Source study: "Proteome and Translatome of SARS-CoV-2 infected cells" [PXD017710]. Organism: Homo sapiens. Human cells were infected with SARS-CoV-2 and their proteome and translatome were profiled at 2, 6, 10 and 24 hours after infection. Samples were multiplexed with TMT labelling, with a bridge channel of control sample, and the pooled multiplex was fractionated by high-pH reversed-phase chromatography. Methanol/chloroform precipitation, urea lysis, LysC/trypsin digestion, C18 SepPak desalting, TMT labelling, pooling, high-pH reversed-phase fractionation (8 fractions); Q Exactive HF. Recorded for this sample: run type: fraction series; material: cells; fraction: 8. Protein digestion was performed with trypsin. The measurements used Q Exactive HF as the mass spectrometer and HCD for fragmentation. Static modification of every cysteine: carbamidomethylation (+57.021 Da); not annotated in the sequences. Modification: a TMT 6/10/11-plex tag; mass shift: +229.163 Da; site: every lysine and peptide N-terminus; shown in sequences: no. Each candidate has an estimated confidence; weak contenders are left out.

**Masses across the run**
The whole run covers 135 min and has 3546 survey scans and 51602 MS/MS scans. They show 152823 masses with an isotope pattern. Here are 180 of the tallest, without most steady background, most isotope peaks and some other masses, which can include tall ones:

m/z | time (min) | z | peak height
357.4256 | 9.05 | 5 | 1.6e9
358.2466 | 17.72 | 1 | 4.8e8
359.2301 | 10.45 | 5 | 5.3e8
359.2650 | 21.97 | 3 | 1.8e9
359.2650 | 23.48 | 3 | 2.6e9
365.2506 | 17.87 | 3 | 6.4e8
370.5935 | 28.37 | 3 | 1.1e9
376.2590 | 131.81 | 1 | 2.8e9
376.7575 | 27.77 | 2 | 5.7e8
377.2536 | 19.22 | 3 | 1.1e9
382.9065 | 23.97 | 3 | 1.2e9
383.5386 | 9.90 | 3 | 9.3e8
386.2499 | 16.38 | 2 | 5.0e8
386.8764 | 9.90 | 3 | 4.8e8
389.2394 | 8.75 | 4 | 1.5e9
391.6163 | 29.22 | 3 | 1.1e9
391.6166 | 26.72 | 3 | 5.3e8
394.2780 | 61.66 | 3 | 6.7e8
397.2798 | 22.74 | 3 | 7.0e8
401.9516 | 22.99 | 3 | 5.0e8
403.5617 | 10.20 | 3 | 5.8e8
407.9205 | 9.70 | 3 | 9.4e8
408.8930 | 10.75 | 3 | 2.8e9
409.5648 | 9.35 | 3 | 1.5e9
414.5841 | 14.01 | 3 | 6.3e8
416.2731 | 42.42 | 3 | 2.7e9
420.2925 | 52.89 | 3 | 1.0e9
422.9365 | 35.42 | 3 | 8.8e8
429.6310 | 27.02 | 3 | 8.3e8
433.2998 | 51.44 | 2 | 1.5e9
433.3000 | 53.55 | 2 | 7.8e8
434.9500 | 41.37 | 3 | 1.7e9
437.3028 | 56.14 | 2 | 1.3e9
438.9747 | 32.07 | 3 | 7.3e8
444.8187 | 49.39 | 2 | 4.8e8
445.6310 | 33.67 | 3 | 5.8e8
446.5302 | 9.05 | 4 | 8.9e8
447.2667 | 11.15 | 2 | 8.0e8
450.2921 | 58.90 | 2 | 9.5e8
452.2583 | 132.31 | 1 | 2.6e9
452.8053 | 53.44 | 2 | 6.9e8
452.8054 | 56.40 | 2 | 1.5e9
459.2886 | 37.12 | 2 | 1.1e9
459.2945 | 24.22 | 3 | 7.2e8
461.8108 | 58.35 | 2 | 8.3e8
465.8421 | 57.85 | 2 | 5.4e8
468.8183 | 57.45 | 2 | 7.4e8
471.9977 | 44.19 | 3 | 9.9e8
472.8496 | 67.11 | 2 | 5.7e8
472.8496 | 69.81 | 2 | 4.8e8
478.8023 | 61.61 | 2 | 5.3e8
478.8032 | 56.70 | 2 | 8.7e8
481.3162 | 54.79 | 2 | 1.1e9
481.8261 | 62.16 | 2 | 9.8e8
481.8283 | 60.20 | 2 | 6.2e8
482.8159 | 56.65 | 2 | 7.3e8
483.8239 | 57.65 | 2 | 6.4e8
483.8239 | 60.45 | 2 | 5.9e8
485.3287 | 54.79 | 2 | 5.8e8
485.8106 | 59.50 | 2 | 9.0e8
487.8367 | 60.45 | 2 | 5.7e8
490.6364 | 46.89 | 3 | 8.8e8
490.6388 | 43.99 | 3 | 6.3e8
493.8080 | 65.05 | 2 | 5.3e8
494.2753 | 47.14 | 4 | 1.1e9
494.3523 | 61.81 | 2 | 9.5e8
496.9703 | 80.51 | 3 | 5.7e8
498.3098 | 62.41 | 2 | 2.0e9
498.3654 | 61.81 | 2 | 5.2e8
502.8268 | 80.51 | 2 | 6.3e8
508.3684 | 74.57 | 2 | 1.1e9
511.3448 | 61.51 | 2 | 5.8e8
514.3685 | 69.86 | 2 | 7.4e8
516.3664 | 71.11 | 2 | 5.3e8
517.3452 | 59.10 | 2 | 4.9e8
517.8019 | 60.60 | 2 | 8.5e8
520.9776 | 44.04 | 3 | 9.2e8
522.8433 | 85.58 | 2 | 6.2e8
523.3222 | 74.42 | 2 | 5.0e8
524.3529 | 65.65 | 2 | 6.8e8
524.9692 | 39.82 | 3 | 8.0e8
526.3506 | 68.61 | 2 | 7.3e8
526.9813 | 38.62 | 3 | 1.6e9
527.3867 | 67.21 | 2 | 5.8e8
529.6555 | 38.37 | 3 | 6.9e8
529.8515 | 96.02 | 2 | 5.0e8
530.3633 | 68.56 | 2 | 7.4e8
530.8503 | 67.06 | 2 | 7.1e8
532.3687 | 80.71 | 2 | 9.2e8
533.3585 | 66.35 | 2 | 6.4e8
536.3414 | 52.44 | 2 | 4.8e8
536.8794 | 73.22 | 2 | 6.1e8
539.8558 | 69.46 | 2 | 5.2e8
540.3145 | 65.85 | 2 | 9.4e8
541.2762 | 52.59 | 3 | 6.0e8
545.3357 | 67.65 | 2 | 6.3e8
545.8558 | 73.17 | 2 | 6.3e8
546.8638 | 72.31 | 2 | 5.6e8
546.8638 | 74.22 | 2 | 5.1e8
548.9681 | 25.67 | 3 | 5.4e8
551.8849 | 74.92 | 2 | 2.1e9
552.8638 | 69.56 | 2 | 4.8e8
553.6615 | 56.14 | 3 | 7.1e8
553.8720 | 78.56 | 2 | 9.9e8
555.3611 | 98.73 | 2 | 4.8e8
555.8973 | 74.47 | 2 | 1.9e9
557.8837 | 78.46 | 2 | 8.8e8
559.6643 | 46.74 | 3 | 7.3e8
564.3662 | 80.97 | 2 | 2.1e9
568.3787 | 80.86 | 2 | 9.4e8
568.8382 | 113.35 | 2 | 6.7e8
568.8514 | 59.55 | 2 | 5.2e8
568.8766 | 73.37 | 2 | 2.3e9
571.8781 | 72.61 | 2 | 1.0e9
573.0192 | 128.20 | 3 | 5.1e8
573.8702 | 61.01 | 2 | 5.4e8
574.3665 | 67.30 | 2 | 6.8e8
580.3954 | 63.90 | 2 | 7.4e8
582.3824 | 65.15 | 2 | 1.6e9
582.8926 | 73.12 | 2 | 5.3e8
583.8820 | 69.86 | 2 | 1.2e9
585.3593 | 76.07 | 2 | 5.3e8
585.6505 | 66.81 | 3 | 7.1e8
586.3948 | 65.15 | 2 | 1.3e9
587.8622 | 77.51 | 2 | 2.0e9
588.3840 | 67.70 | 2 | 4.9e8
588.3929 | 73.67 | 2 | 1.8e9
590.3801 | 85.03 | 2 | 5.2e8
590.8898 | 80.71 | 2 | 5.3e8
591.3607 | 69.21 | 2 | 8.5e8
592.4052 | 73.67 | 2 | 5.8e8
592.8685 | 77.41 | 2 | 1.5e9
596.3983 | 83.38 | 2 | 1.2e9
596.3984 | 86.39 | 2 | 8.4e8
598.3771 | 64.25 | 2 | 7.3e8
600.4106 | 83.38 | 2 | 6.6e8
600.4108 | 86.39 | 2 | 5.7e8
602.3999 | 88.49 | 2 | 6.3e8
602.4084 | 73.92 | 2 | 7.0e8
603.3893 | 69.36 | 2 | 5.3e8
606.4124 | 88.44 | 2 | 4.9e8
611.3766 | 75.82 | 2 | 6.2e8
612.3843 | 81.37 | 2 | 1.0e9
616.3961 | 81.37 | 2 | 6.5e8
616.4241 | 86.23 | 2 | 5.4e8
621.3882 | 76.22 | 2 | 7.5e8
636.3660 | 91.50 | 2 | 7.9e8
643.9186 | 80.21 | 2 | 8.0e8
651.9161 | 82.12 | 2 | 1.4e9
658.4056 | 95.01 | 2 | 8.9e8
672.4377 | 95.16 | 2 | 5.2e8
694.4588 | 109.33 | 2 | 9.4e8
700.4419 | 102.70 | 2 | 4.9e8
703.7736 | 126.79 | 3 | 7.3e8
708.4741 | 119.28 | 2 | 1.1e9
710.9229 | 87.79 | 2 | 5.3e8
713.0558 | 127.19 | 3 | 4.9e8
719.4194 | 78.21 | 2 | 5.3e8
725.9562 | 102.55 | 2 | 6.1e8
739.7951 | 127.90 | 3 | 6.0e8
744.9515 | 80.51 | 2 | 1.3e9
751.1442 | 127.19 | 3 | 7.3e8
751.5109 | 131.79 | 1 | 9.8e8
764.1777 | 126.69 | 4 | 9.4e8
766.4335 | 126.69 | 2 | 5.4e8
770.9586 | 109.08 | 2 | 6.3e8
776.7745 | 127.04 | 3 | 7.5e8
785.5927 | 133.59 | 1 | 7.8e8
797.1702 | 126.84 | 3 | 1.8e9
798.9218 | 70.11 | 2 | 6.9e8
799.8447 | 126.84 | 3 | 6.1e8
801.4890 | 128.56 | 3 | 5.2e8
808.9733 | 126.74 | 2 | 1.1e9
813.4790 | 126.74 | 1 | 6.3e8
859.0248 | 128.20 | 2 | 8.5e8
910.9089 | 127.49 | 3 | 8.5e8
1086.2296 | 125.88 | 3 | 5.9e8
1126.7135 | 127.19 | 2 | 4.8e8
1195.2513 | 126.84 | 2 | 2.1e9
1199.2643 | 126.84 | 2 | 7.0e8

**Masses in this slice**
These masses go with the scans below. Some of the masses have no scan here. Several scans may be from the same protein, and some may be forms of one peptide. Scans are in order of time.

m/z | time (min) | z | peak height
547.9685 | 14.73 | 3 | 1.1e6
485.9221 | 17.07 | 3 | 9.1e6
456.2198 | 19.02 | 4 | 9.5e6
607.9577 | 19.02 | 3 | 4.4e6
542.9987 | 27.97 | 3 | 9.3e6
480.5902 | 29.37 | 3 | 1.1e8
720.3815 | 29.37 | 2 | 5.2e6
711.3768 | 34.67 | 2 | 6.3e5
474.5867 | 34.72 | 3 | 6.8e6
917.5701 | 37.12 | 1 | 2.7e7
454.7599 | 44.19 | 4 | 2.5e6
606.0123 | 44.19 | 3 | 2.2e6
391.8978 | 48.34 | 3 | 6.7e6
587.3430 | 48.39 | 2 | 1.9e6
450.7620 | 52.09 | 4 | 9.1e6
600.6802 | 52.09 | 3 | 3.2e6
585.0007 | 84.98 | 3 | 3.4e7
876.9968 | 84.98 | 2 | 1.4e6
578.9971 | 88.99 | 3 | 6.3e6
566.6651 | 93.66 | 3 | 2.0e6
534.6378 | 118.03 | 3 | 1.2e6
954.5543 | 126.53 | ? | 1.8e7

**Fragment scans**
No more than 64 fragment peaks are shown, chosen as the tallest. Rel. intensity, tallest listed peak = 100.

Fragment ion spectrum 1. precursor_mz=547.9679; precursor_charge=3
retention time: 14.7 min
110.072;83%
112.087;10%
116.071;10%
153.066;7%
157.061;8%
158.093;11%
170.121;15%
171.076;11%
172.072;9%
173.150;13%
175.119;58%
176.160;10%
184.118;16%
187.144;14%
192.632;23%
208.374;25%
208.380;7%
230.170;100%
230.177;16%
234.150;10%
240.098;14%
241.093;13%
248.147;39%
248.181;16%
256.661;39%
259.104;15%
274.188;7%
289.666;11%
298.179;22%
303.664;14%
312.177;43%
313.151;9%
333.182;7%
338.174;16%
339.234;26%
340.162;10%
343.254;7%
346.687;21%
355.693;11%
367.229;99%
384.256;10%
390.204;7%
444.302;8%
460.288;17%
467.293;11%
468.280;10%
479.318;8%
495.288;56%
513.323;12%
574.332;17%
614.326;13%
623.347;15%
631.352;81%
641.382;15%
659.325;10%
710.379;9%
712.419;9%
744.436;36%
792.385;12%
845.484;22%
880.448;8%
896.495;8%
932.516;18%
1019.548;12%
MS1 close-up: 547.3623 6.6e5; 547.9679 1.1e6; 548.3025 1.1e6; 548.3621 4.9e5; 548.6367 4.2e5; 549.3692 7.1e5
Proposed peptides:
1. HQQSSTLGNSVVR, probability 0.99
From: Dedicator of cytokinesis protein 9 (DOCK9, Q9BZ29)
Peak assignments: 110.072 H immonium, 112.087 R-NH3 immonium, 158.093 y1-NH3, 172.072 internal-GN, 175.119 y1, 184.118 b1^2, 230.170 tag ion, 241.093 internal-GNS-H2O, 248.147 b2^2, 259.104 internal-GNS, 274.188 y2, 303.664 b3-NH3^2, 312.177 b3^2, 339.234 a1, 346.687 b4-H2O^2, 355.693 b4^2, 367.229 b1, 390.204 b5-H2O^2, 460.288 y4, 467.293 a2, 495.288 b2, 574.332 y5, 614.326 y6-NH3, 623.347 b3, 631.352 y6, 710.379 b4, 744.436 y7, 845.484 y8, 880.448 b6-H2O, 932.516 y9, 1019.548 y10

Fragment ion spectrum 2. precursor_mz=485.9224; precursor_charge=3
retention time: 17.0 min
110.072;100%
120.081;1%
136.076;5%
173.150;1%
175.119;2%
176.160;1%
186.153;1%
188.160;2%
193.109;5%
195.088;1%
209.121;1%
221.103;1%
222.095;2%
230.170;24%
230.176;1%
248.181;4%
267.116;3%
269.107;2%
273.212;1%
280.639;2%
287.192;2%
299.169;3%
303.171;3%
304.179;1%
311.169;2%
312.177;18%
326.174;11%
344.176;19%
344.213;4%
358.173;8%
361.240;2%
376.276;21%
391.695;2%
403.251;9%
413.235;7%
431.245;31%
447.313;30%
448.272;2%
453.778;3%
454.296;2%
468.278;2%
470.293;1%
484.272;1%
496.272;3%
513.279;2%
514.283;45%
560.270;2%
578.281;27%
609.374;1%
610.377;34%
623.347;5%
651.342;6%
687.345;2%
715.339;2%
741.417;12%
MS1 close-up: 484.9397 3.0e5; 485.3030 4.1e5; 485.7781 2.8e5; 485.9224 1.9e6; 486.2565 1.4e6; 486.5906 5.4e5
Proposed peptides:
1. GGSM(ox)HMYAK, probability 0.99
From: Pyruvate dehydrogenase E1 component subunit alpha, somatic form, mitochondrial (PDHA1, P08559)
Peak assignments: 110.072 H immonium, 136.076 Y immonium, 230.170 tag ion, 269.107 internal-HM, 287.192 b1, 344.213 b2, 358.173 b5^2, 376.276 y1, 403.251 a3, 413.235 b3-H2O, 431.245 b3, 447.313 y2, 514.283 b4-CH4SO, 560.270 b4-H2O, 578.281 b4, 610.377 y3, 651.342 b5-CH4SO, 687.345 a5, 715.339 b5, 741.417 y4

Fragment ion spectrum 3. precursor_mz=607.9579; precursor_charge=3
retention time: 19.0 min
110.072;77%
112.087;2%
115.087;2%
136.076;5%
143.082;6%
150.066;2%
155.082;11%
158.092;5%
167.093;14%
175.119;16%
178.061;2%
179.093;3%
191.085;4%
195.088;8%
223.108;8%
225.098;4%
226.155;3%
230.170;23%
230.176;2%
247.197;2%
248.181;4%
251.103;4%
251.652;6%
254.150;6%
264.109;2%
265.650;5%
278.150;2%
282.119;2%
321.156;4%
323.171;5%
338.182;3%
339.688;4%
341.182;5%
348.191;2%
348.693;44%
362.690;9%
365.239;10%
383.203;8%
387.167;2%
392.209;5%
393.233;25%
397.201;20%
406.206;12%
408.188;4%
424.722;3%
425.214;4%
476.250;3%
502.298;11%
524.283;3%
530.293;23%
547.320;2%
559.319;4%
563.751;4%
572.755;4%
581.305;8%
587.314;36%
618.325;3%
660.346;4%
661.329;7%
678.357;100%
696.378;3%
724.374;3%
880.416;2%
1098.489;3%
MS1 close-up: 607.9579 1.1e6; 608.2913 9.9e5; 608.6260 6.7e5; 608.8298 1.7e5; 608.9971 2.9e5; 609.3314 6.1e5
Proposed peptides:
1. YHGHSMSDPGVSYR, probability 0.99
From: Pyruvate dehydrogenase E1 component subunit alpha, somatic form, mitochondrial (PDHA1, P08559) (or a close relative)
Peak assignments: 110.072 H immonium, 112.087 R-NH3 immonium, 136.076 Y immonium, 155.082 internal-PG, 158.092 y1-NH3, 167.093 internal-HG-CO, 175.119 y1, 195.088 internal-HG, 223.108 internal-SY-CO, 225.098 internal-HS, 230.170 tag ion, 251.103 internal-SY, 254.150 internal-PGV, 264.109 internal-GHS-H2O, 265.650 b2^2, 282.119 internal-GHS, 321.156 y2-NH3, 338.182 y2, 341.182 internal-PGVS, 362.690 b4^2, 365.239 a1, 393.233 b1, 406.206 b5^2, 408.188 y3-NH3, 425.214 y3, 502.298 a2, 524.283 y4, 530.293 b2, 559.319 a3, 563.751 b8-H2O^2, 572.755 b8^2, 581.305 y5, 587.314 b3, 660.346 y6-H2O, 661.329 y6-NH3, 678.357 y6, 696.378 a4, 724.374 b4, 880.416 y8, 1098.489 y10

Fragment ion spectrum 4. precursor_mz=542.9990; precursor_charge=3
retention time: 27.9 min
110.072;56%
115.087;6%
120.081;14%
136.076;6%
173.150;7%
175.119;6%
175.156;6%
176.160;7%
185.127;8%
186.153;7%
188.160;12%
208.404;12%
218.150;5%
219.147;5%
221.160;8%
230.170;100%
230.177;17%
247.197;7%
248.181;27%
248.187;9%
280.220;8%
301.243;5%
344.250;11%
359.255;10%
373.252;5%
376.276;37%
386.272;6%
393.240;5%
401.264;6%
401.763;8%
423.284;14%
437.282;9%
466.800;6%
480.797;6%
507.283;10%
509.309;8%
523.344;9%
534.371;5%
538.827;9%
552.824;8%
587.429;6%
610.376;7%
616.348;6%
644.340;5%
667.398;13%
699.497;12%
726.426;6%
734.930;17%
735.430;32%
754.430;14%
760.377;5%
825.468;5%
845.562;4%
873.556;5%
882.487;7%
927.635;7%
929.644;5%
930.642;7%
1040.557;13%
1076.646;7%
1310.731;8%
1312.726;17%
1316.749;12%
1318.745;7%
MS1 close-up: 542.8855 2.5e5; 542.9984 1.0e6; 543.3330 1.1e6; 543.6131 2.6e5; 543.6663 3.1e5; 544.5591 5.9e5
Proposed peptides:
1. KGASQSFSK, probability 0.85
2. anything else, probability 0.15
From: Kinesin-like protein KIF21B (KIF21B, O75037)
Peak assignments: 120.081 F immonium, 230.170 tag ion, 376.276 y1, 401.763 b4^2, 509.309 b6^2, 587.429 b1, 610.376 y3, 825.468 y5, 1040.557 y8

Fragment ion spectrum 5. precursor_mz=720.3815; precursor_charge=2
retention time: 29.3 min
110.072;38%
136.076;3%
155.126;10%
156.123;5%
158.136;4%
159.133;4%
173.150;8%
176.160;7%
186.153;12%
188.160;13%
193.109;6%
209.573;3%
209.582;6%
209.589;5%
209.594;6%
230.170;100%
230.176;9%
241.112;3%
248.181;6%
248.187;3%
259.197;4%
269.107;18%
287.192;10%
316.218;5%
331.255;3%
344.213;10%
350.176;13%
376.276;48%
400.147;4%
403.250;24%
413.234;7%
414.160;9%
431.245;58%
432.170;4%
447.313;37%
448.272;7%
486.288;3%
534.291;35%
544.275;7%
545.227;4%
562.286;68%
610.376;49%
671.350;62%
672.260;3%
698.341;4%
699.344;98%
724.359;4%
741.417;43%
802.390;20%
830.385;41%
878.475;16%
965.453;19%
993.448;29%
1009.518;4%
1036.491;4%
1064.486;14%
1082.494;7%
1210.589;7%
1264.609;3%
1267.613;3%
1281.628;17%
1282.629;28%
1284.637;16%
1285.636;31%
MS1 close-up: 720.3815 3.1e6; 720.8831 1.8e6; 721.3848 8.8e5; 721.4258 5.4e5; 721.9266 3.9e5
Against scan 2, this peptide measures about 16.00 Da lighter. The peaks in common include that scan's b1, b2, b3, y1, y2, y3 and y4. Shifted by that mass, divided by the ion's charge: that scan's b4 to 562.286, b5 to 699.344, b5^2 to 350.176.
Proposed peptides:
1. GGSMHMYAK, probability 0.99
From: Pyruvate dehydrogenase E1 component subunit alpha, somatic form, mitochondrial (PDHA1, P08559)
Peak assignments: 110.072 H immonium, 136.076 Y immonium, 230.170 tag ion, 241.112 internal-MH-CO, 259.197 a1, 269.107 internal-MH, 287.192 b1, 316.218 a2, 344.213 b2, 350.176 b5^2, 376.276 y1, 400.147 internal-MHM, 403.250 a3, 413.234 b3-H2O, 431.245 b3, 432.170 internal-HMY, 447.313 y2, 534.291 a4, 544.275 b4-H2O, 562.286 b4, 610.376 y3, 671.350 a5, 699.344 b5, 741.417 y4, 802.390 a6, 830.385 b6, 878.475 y5, 965.453 a7, 993.448 b7, 1009.518 y6, 1036.491 a8, 1064.486 b8

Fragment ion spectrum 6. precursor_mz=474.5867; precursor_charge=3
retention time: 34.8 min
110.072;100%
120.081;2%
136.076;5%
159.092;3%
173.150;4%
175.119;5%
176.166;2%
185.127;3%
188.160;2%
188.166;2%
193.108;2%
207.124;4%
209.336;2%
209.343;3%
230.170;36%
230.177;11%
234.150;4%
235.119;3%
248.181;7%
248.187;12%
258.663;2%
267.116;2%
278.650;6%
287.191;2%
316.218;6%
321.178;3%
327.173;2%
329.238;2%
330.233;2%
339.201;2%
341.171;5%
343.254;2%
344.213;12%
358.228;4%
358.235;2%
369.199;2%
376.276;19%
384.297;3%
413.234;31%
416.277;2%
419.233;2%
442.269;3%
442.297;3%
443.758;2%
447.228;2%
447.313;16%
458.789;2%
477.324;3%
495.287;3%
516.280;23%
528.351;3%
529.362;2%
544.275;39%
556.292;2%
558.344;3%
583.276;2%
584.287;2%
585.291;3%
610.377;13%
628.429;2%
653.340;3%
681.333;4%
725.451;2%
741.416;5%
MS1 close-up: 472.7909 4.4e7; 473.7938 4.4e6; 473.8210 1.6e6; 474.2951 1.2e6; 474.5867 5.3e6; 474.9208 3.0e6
Against scan 5, the neutral mass is about 18.01 Da lighter. Recurring here: scan 5's b1, b2, y1, y2, y3 and y4. Moved by the same mass, divided by the ion's charge: scan 5's b3 to 413.234, b4 to 544.275, b5 to 681.333, b5^2 to 341.171.
Proposed peptides:
1. GGS(-h2o)MHMYAK, probability 0.90
From: Pyruvate dehydrogenase E1 component subunit alpha, somatic form, mitochondrial (PDHA1, P08559)
Peak assignments: 110.072 H immonium, 136.076 Y immonium, 230.170 tag ion, 287.191 b1, 316.218 a2, 341.171 b5^2, 344.213 b2, 376.276 y1, 413.234 b3, 447.313 y2, 516.280 a4, 544.275 b4, 610.377 y3, 653.340 a5, 681.333 b5, 741.416 y4

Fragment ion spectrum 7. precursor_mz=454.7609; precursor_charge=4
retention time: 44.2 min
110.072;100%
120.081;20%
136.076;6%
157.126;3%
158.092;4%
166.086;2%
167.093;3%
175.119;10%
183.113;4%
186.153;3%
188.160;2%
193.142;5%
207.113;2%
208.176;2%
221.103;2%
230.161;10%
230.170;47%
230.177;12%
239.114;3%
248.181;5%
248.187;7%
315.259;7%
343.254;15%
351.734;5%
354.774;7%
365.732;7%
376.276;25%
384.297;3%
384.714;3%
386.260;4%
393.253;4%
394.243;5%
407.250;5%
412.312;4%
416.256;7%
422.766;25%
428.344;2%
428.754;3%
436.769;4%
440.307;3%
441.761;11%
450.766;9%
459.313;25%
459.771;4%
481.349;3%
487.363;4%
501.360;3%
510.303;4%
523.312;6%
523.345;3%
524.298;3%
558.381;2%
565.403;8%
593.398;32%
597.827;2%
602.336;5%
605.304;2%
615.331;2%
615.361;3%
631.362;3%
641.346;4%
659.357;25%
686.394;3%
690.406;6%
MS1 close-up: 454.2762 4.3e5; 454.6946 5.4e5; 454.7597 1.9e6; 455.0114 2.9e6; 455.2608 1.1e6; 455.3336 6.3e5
Proposed peptides:
1. IIHHTSFEVM(ox)K, probability 0.99
From: Sulfotransferase 1B1 (SULT1B1, O43704)
Peak assignments: 110.072 H immonium, 120.081 F immonium, 221.103 internal-HT-H2O, 230.170 tag ion, 239.114 internal-HT, 315.259 a1, 343.254 b1, 365.732 b4^2, 376.276 y1, 407.250 b5-H2O^2, 416.256 b5^2, 428.344 a2, 450.766 b6-H2O^2, 459.313 y2-CH4SO, 459.771 b6^2, 523.312 y2, 524.298 b7-H2O^2, 558.381 y3-CH4SO, 565.403 a3, 593.398 b3, 597.827 b8^2

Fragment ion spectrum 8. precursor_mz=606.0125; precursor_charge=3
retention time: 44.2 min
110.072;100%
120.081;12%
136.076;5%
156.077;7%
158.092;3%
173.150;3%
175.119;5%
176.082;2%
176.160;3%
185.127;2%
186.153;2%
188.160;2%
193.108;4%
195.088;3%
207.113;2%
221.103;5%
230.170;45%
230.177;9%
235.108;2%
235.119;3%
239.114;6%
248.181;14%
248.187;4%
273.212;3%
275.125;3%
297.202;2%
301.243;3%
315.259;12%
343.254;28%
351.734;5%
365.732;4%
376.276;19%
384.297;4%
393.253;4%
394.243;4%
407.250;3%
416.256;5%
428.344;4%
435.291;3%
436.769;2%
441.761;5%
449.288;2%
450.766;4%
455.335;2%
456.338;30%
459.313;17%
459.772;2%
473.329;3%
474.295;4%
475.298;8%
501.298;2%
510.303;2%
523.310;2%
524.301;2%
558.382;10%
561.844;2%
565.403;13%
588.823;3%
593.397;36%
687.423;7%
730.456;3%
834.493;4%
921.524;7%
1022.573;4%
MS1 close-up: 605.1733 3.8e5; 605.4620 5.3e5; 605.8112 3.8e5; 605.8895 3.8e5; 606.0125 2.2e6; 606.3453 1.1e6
Same neutral mass as scan 7, at another charge and at about the same time. The peaks in common include that scan's b1, b3, b4^2, b5^2, b6^2, y1 and y2.
Proposed peptides:
1. IIHHTSFEVM(ox)K, probability 0.99
From: Sulfotransferase 1B1 (SULT1B1, O43704)
Peak assignments: 110.072 H immonium, 120.081 F immonium, 207.113 internal-SF-CO, 221.103 internal-HT-H2O, 230.170 tag ion, 235.108 internal-SF, 239.114 internal-HT, 275.125 internal-HH, 297.202 b3^2, 315.259 a1, 343.254 b1, 365.732 b4^2, 376.276 y1, 407.250 b5-H2O^2, 416.256 b5^2, 428.344 a2, 450.766 b6-H2O^2, 456.338 b2, 459.313 y2-CH4SO, 459.772 b6^2, 523.310 y2, 524.301 b7-H2O^2, 558.382 y3-CH4SO, 565.403 a3, 588.823 b8-H2O^2, 593.397 b3, 687.423 y4-CH4SO, 730.456 b4, 834.493 y5-CH4SO, 921.524 y6-CH4SO, 1022.573 y7-CH4SO

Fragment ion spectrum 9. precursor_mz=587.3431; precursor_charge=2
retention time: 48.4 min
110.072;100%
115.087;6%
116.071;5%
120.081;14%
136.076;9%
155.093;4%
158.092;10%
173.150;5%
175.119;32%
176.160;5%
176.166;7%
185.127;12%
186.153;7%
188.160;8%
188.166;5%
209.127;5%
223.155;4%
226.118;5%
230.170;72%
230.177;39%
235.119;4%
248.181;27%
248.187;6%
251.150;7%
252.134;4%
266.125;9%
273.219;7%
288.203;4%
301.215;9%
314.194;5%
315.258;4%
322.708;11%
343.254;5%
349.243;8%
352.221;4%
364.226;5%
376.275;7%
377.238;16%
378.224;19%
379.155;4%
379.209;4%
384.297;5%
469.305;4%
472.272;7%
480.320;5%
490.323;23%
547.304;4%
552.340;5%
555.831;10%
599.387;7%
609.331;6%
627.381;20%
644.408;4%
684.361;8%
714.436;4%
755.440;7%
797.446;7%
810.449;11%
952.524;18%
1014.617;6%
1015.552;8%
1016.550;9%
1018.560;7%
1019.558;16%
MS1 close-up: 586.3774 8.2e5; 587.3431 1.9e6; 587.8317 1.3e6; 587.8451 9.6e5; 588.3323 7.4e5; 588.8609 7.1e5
Proposed peptides:
1. FLHQMIR, probability 0.99
From: WASH complex subunit 5 (WASHC5, Q12768)
Peak assignments: 110.072 H immonium, 120.081 F immonium, 158.092 y1-NH3, 175.119 y1, 230.170 tag ion, 288.203 y2, 349.243 a1, 377.238 b1, 378.224 b4^2, 379.209 internal-LHQ, 490.323 b2, 547.304 y4, 599.387 a3, 627.381 b3, 684.361 y5, 755.440 b4, 797.446 y6

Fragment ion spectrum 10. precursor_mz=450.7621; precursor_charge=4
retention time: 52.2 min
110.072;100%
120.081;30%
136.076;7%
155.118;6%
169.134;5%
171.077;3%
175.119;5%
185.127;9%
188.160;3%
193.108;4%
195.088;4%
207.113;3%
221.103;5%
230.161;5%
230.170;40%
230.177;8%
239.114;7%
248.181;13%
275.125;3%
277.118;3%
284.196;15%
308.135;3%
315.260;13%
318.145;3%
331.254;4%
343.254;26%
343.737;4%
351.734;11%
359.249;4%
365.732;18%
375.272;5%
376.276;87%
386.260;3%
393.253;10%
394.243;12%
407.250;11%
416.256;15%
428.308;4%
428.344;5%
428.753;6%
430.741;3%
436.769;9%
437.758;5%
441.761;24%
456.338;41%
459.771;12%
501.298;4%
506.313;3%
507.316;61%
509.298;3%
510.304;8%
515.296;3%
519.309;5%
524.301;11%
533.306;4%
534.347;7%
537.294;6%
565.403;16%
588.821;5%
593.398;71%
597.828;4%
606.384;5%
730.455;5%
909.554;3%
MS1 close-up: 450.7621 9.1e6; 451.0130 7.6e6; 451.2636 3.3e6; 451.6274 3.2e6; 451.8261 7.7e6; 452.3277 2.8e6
Against scan 7, this peptide measures about 16.00 Da lighter. Shared peaks include that scan's b1, b3, b4^2, b5^2, b6^2, b8^2 and y1. Moved by the same mass: that scan's y2 to 507.316.
Proposed peptides:
1. IIHHTSFEVMK, probability 0.99
From: Sulfotransferase 1B1 (SULT1B1, O43704)
Peak assignments: 110.072 H immonium, 120.081 F immonium, 221.103 internal-HT-H2O, 230.170 tag ion, 239.114 internal-HT, 275.125 internal-HH, 277.118 internal-FE, 315.260 a1, 343.254 b1, 359.249 y1-NH3, 365.732 b4^2, 376.276 y1, 407.250 b5-H2O^2, 416.256 b5^2, 428.344 a2, 456.338 b2, 459.771 b6^2, 507.316 y2, 524.301 b7-H2O^2, 533.306 b7^2, 565.403 a3, 588.821 b8-H2O^2, 593.398 b3, 597.828 b8^2, 606.384 y3, 730.455 b4

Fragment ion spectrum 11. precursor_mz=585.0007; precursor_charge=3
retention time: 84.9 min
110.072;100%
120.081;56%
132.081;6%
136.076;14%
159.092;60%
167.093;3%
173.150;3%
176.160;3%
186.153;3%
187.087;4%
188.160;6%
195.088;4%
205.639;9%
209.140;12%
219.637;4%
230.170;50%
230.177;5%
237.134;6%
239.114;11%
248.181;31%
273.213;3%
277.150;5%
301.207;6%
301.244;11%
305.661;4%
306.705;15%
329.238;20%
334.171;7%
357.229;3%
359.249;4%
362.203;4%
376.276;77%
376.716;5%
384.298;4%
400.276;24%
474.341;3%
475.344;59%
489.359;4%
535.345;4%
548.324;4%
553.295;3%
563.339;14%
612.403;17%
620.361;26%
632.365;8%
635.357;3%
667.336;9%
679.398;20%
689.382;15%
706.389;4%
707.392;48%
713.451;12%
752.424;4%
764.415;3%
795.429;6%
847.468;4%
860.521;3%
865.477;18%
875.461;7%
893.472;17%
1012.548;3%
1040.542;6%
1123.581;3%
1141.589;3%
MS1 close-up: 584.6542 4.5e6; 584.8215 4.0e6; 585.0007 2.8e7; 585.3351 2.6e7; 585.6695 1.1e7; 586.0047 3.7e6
Proposed peptides:
1. VAYGSWFTHVK, probability 0.99
From: Sulfotransferase 1B1 (SULT1B1, O43704)
Peak assignments: 110.072 H immonium, 120.081 F immonium, 136.076 Y immonium, 159.092 W immonium, 209.140 internal-HV-CO, 230.170 tag ion, 237.134 internal-HV, 239.114 internal-TH, 301.244 a1, 306.705 y3^2, 329.238 b1, 357.229 y4^2, 359.249 y1-NH3, 376.276 y1, 400.276 b2, 475.344 y2, 535.345 a3, 563.339 b3, 612.403 y3, 620.361 b4, 679.398 a5, 689.382 b5-H2O, 707.392 b5, 713.451 y4, 860.521 y5, 865.477 a6, 875.461 b6-H2O, 893.472 b6, 1012.548 a7, 1040.542 b7, 1123.581 b8-H2O, 1141.589 b8

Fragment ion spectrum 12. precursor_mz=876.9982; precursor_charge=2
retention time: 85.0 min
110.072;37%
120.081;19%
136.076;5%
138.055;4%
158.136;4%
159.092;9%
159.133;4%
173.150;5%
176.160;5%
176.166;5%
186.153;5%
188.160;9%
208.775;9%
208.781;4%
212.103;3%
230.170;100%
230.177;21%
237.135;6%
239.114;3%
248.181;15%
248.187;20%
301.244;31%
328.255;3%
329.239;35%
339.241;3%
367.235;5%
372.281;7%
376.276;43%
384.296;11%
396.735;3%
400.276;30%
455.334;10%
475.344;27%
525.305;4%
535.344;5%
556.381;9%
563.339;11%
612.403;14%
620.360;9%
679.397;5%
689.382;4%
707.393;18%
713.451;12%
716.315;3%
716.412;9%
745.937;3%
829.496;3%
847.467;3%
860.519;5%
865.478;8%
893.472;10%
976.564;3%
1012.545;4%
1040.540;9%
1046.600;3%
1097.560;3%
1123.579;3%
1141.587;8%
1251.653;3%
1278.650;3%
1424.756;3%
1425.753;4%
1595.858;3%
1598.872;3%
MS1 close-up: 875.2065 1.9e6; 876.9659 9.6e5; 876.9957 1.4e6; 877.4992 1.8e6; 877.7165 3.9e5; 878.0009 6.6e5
Same neutral mass as scan 11, in a different charge state and at about the same time. Recurring here: scan 11's b6, b7, b8, y1, y2, y3, y4 and y5.
Proposed peptides:
1. VAYGSWFTHVK, probability 0.99
From: Sulfotransferase 1B1 (SULT1B1, O43704)
Peak assignments: 110.072 H immonium, 120.081 F immonium, 136.076 Y immonium, 159.092 W immonium, 230.170 tag ion, 237.135 internal-HV, 239.114 internal-TH, 301.244 a1, 329.239 b1, 372.281 a2, 376.276 y1, 400.276 b2, 475.344 y2, 535.344 a3, 563.339 b3, 612.403 y3, 620.360 b4, 679.397 a5, 689.382 b5-H2O, 707.393 b5, 713.451 y4, 860.519 y5, 865.478 a6, 893.472 b6, 1012.545 a7, 1040.540 b7, 1046.600 y6, 1123.579 b8-H2O, 1141.587 b8, 1278.650 b9, 1424.756 y10, 1425.753 y10 isotope

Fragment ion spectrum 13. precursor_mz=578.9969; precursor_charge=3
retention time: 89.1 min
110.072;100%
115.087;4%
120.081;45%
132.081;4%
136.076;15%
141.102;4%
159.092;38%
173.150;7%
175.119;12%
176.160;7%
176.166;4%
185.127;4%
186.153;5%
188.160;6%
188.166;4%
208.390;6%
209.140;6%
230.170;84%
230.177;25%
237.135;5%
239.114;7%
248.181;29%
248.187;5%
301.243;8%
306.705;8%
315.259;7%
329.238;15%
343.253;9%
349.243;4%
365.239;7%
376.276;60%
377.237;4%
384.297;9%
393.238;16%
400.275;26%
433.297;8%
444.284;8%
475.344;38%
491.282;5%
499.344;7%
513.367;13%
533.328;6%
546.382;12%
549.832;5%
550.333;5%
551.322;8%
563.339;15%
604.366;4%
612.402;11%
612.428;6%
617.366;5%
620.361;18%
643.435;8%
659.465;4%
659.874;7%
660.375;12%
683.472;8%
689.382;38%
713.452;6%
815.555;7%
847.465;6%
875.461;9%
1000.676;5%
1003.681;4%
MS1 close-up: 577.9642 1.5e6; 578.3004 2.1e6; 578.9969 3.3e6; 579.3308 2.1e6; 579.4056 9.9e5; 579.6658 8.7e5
Compared with scan 11, the neutral mass is about 18.01 Da lighter. The peaks in common include that scan's b2, b3, b4, y1, y2, y3, y3^2 and y4. Shifted by that mass: scan 11's b5 to 689.382, b6 to 875.461.
Proposed peptides:
1. VAYGS(-h2o)WFTHVK, probability 0.90
From: Sulfotransferase 1B1 (SULT1B1, O43704)
Peak assignments: 110.072 H immonium, 120.081 F immonium, 136.076 Y immonium, 159.092 W immonium, 209.140 internal-HV-CO, 230.170 tag ion, 237.135 internal-HV, 239.114 internal-TH, 301.243 a1, 306.705 y3^2, 329.238 b1, 376.276 y1, 400.275 b2, 475.344 y2, 563.339 b3, 612.402 y3, 620.361 b4, 689.382 b5, 713.452 y4, 847.465 a6, 875.461 b6

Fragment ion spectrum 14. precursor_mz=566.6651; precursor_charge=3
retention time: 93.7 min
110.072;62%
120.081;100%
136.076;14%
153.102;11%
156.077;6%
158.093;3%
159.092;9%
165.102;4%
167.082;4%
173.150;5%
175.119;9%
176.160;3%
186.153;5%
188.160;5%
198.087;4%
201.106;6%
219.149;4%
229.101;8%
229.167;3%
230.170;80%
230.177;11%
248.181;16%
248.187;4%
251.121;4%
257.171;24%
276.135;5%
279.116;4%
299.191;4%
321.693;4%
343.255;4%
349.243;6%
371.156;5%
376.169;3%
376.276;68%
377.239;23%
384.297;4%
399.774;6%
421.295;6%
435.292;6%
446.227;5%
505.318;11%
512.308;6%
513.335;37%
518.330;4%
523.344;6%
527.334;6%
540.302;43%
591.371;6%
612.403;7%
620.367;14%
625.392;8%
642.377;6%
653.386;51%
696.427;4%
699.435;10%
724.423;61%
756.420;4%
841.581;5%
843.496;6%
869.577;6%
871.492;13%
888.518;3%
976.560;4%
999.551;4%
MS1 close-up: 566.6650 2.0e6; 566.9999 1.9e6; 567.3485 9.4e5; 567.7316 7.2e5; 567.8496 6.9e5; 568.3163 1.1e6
Proposed peptides:
1. FYLAFQSVHK, probability 0.99
From: WASH complex subunit 5 (WASHC5, Q12768)
Peak assignments: 110.072 H immonium, 120.081 F immonium, 136.076 Y immonium, 230.170 tag ion, 257.171 y2^2, 276.135 internal-FQ, 349.243 a1, 376.276 y1, 377.239 b1, 512.308 a2, 513.335 y2, 540.302 b2, 612.403 y3, 625.392 a3, 653.386 b3, 696.427 a4, 699.435 y4, 724.423 b4, 843.496 a5, 871.492 b5, 999.551 b6

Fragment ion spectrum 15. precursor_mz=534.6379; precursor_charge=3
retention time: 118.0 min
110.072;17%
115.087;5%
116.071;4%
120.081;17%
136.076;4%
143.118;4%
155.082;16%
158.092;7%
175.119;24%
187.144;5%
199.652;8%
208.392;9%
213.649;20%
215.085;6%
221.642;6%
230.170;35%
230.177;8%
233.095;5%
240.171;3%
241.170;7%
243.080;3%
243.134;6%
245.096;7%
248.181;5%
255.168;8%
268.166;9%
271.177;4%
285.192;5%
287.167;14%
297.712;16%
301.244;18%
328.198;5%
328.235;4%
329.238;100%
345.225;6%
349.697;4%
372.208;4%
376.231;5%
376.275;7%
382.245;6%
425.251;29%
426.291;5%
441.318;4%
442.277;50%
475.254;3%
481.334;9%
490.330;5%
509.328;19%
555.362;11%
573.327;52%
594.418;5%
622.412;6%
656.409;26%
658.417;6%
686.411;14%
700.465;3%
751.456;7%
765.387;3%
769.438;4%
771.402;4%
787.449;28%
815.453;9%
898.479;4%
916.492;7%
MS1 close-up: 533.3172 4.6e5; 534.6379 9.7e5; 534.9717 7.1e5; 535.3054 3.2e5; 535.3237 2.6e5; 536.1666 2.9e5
Proposed peptides:
1. VPM(ox)LEMTLPGLR, probability 0.99
From: Sulfotransferase 1B1 (SULT1B1, O43704)
Peak assignments: 155.082 internal-PG, 158.092 y1-NH3, 175.119 y1, 215.085 internal-MT-H2O, 221.642 y4^2, 230.170 tag ion, 233.095 internal-MT, 243.134 internal-LE, 245.096 internal-PM(ox), 268.166 internal-LPG, 271.177 y2-NH3, 301.244 a1, 328.198 y3-NH3, 329.238 b1, 345.225 y3, 425.251 y4-NH3, 426.291 b2, 442.277 y4, 509.328 b3-CH4SO, 555.362 y5, 573.327 b3, 622.412 b4-CH4SO, 656.409 y6, 658.417 a4, 686.411 b4, 751.456 b5-CH4SO, 769.438 y7-H2O, 787.449 y7, 815.453 b5, 898.479 y8-H2O, 916.492 y8

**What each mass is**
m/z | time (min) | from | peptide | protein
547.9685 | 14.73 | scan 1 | HQQSSTLGNSVVR | DOCK9
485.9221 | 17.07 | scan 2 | GGSM(ox)HMYAK | PDHA1
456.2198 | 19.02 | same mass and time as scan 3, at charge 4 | YHGHSMSDPGVSYR | PDHA1 (or a close relative)
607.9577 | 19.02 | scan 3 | YHGHSMSDPGVSYR | PDHA1 (or a close relative)
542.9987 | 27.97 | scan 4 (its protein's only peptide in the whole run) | KGASQSFSK | KIF21B (rests on one peptide)
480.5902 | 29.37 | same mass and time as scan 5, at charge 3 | GGSMHMYAK | PDHA1
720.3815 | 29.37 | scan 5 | GGSMHMYAK | PDHA1
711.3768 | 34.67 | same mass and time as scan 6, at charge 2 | GGS(-h2o)MHMYAK | PDHA1
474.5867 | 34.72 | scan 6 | GGS(-h2o)MHMYAK | PDHA1
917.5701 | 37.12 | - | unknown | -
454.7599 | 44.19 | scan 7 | IIHHTSFEVM(ox)K | SULT1B1
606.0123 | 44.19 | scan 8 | IIHHTSFEVM(ox)K | SULT1B1
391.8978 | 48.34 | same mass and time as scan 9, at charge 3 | FLHQMIR | WASHC5
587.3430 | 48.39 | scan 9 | FLHQMIR | WASHC5
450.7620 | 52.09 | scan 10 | IIHHTSFEVMK | SULT1B1
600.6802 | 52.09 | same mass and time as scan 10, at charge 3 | IIHHTSFEVMK | SULT1B1
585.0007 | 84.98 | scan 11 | VAYGSWFTHVK | SULT1B1
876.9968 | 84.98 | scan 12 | VAYGSWFTHVK | SULT1B1
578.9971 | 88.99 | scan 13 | VAYGS(-h2o)WFTHVK | SULT1B1
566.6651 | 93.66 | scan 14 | FYLAFQSVHK | WASHC5
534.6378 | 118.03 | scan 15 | VPM(ox)LEMTLPGLR | SULT1B1
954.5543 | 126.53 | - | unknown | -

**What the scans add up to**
- Scans 2, 3, 5 and 6: 2 peptides of Pyruvate dehydrogenase E1 component subunit alpha, somatic form, mitochondrial (PDHA1, P08559). These scans cover residues 150-158 and 289-302 of its 390 residues. 1 of the peptides could also come from a close relative.
- Scans 7, 8, 10, 11, 12, 13 and 15: 3 peptides of Sulfotransferase 1B1 (SULT1B1, O43704). These scans cover residues 79-90, 168-178 and 224-234 of its 296 residues.
- Scans 9 and 14: 2 peptides of WASH complex subunit 5 (WASHC5, Q12768). These scans cover residues 95-104 and 530-536 of its 1159 residues.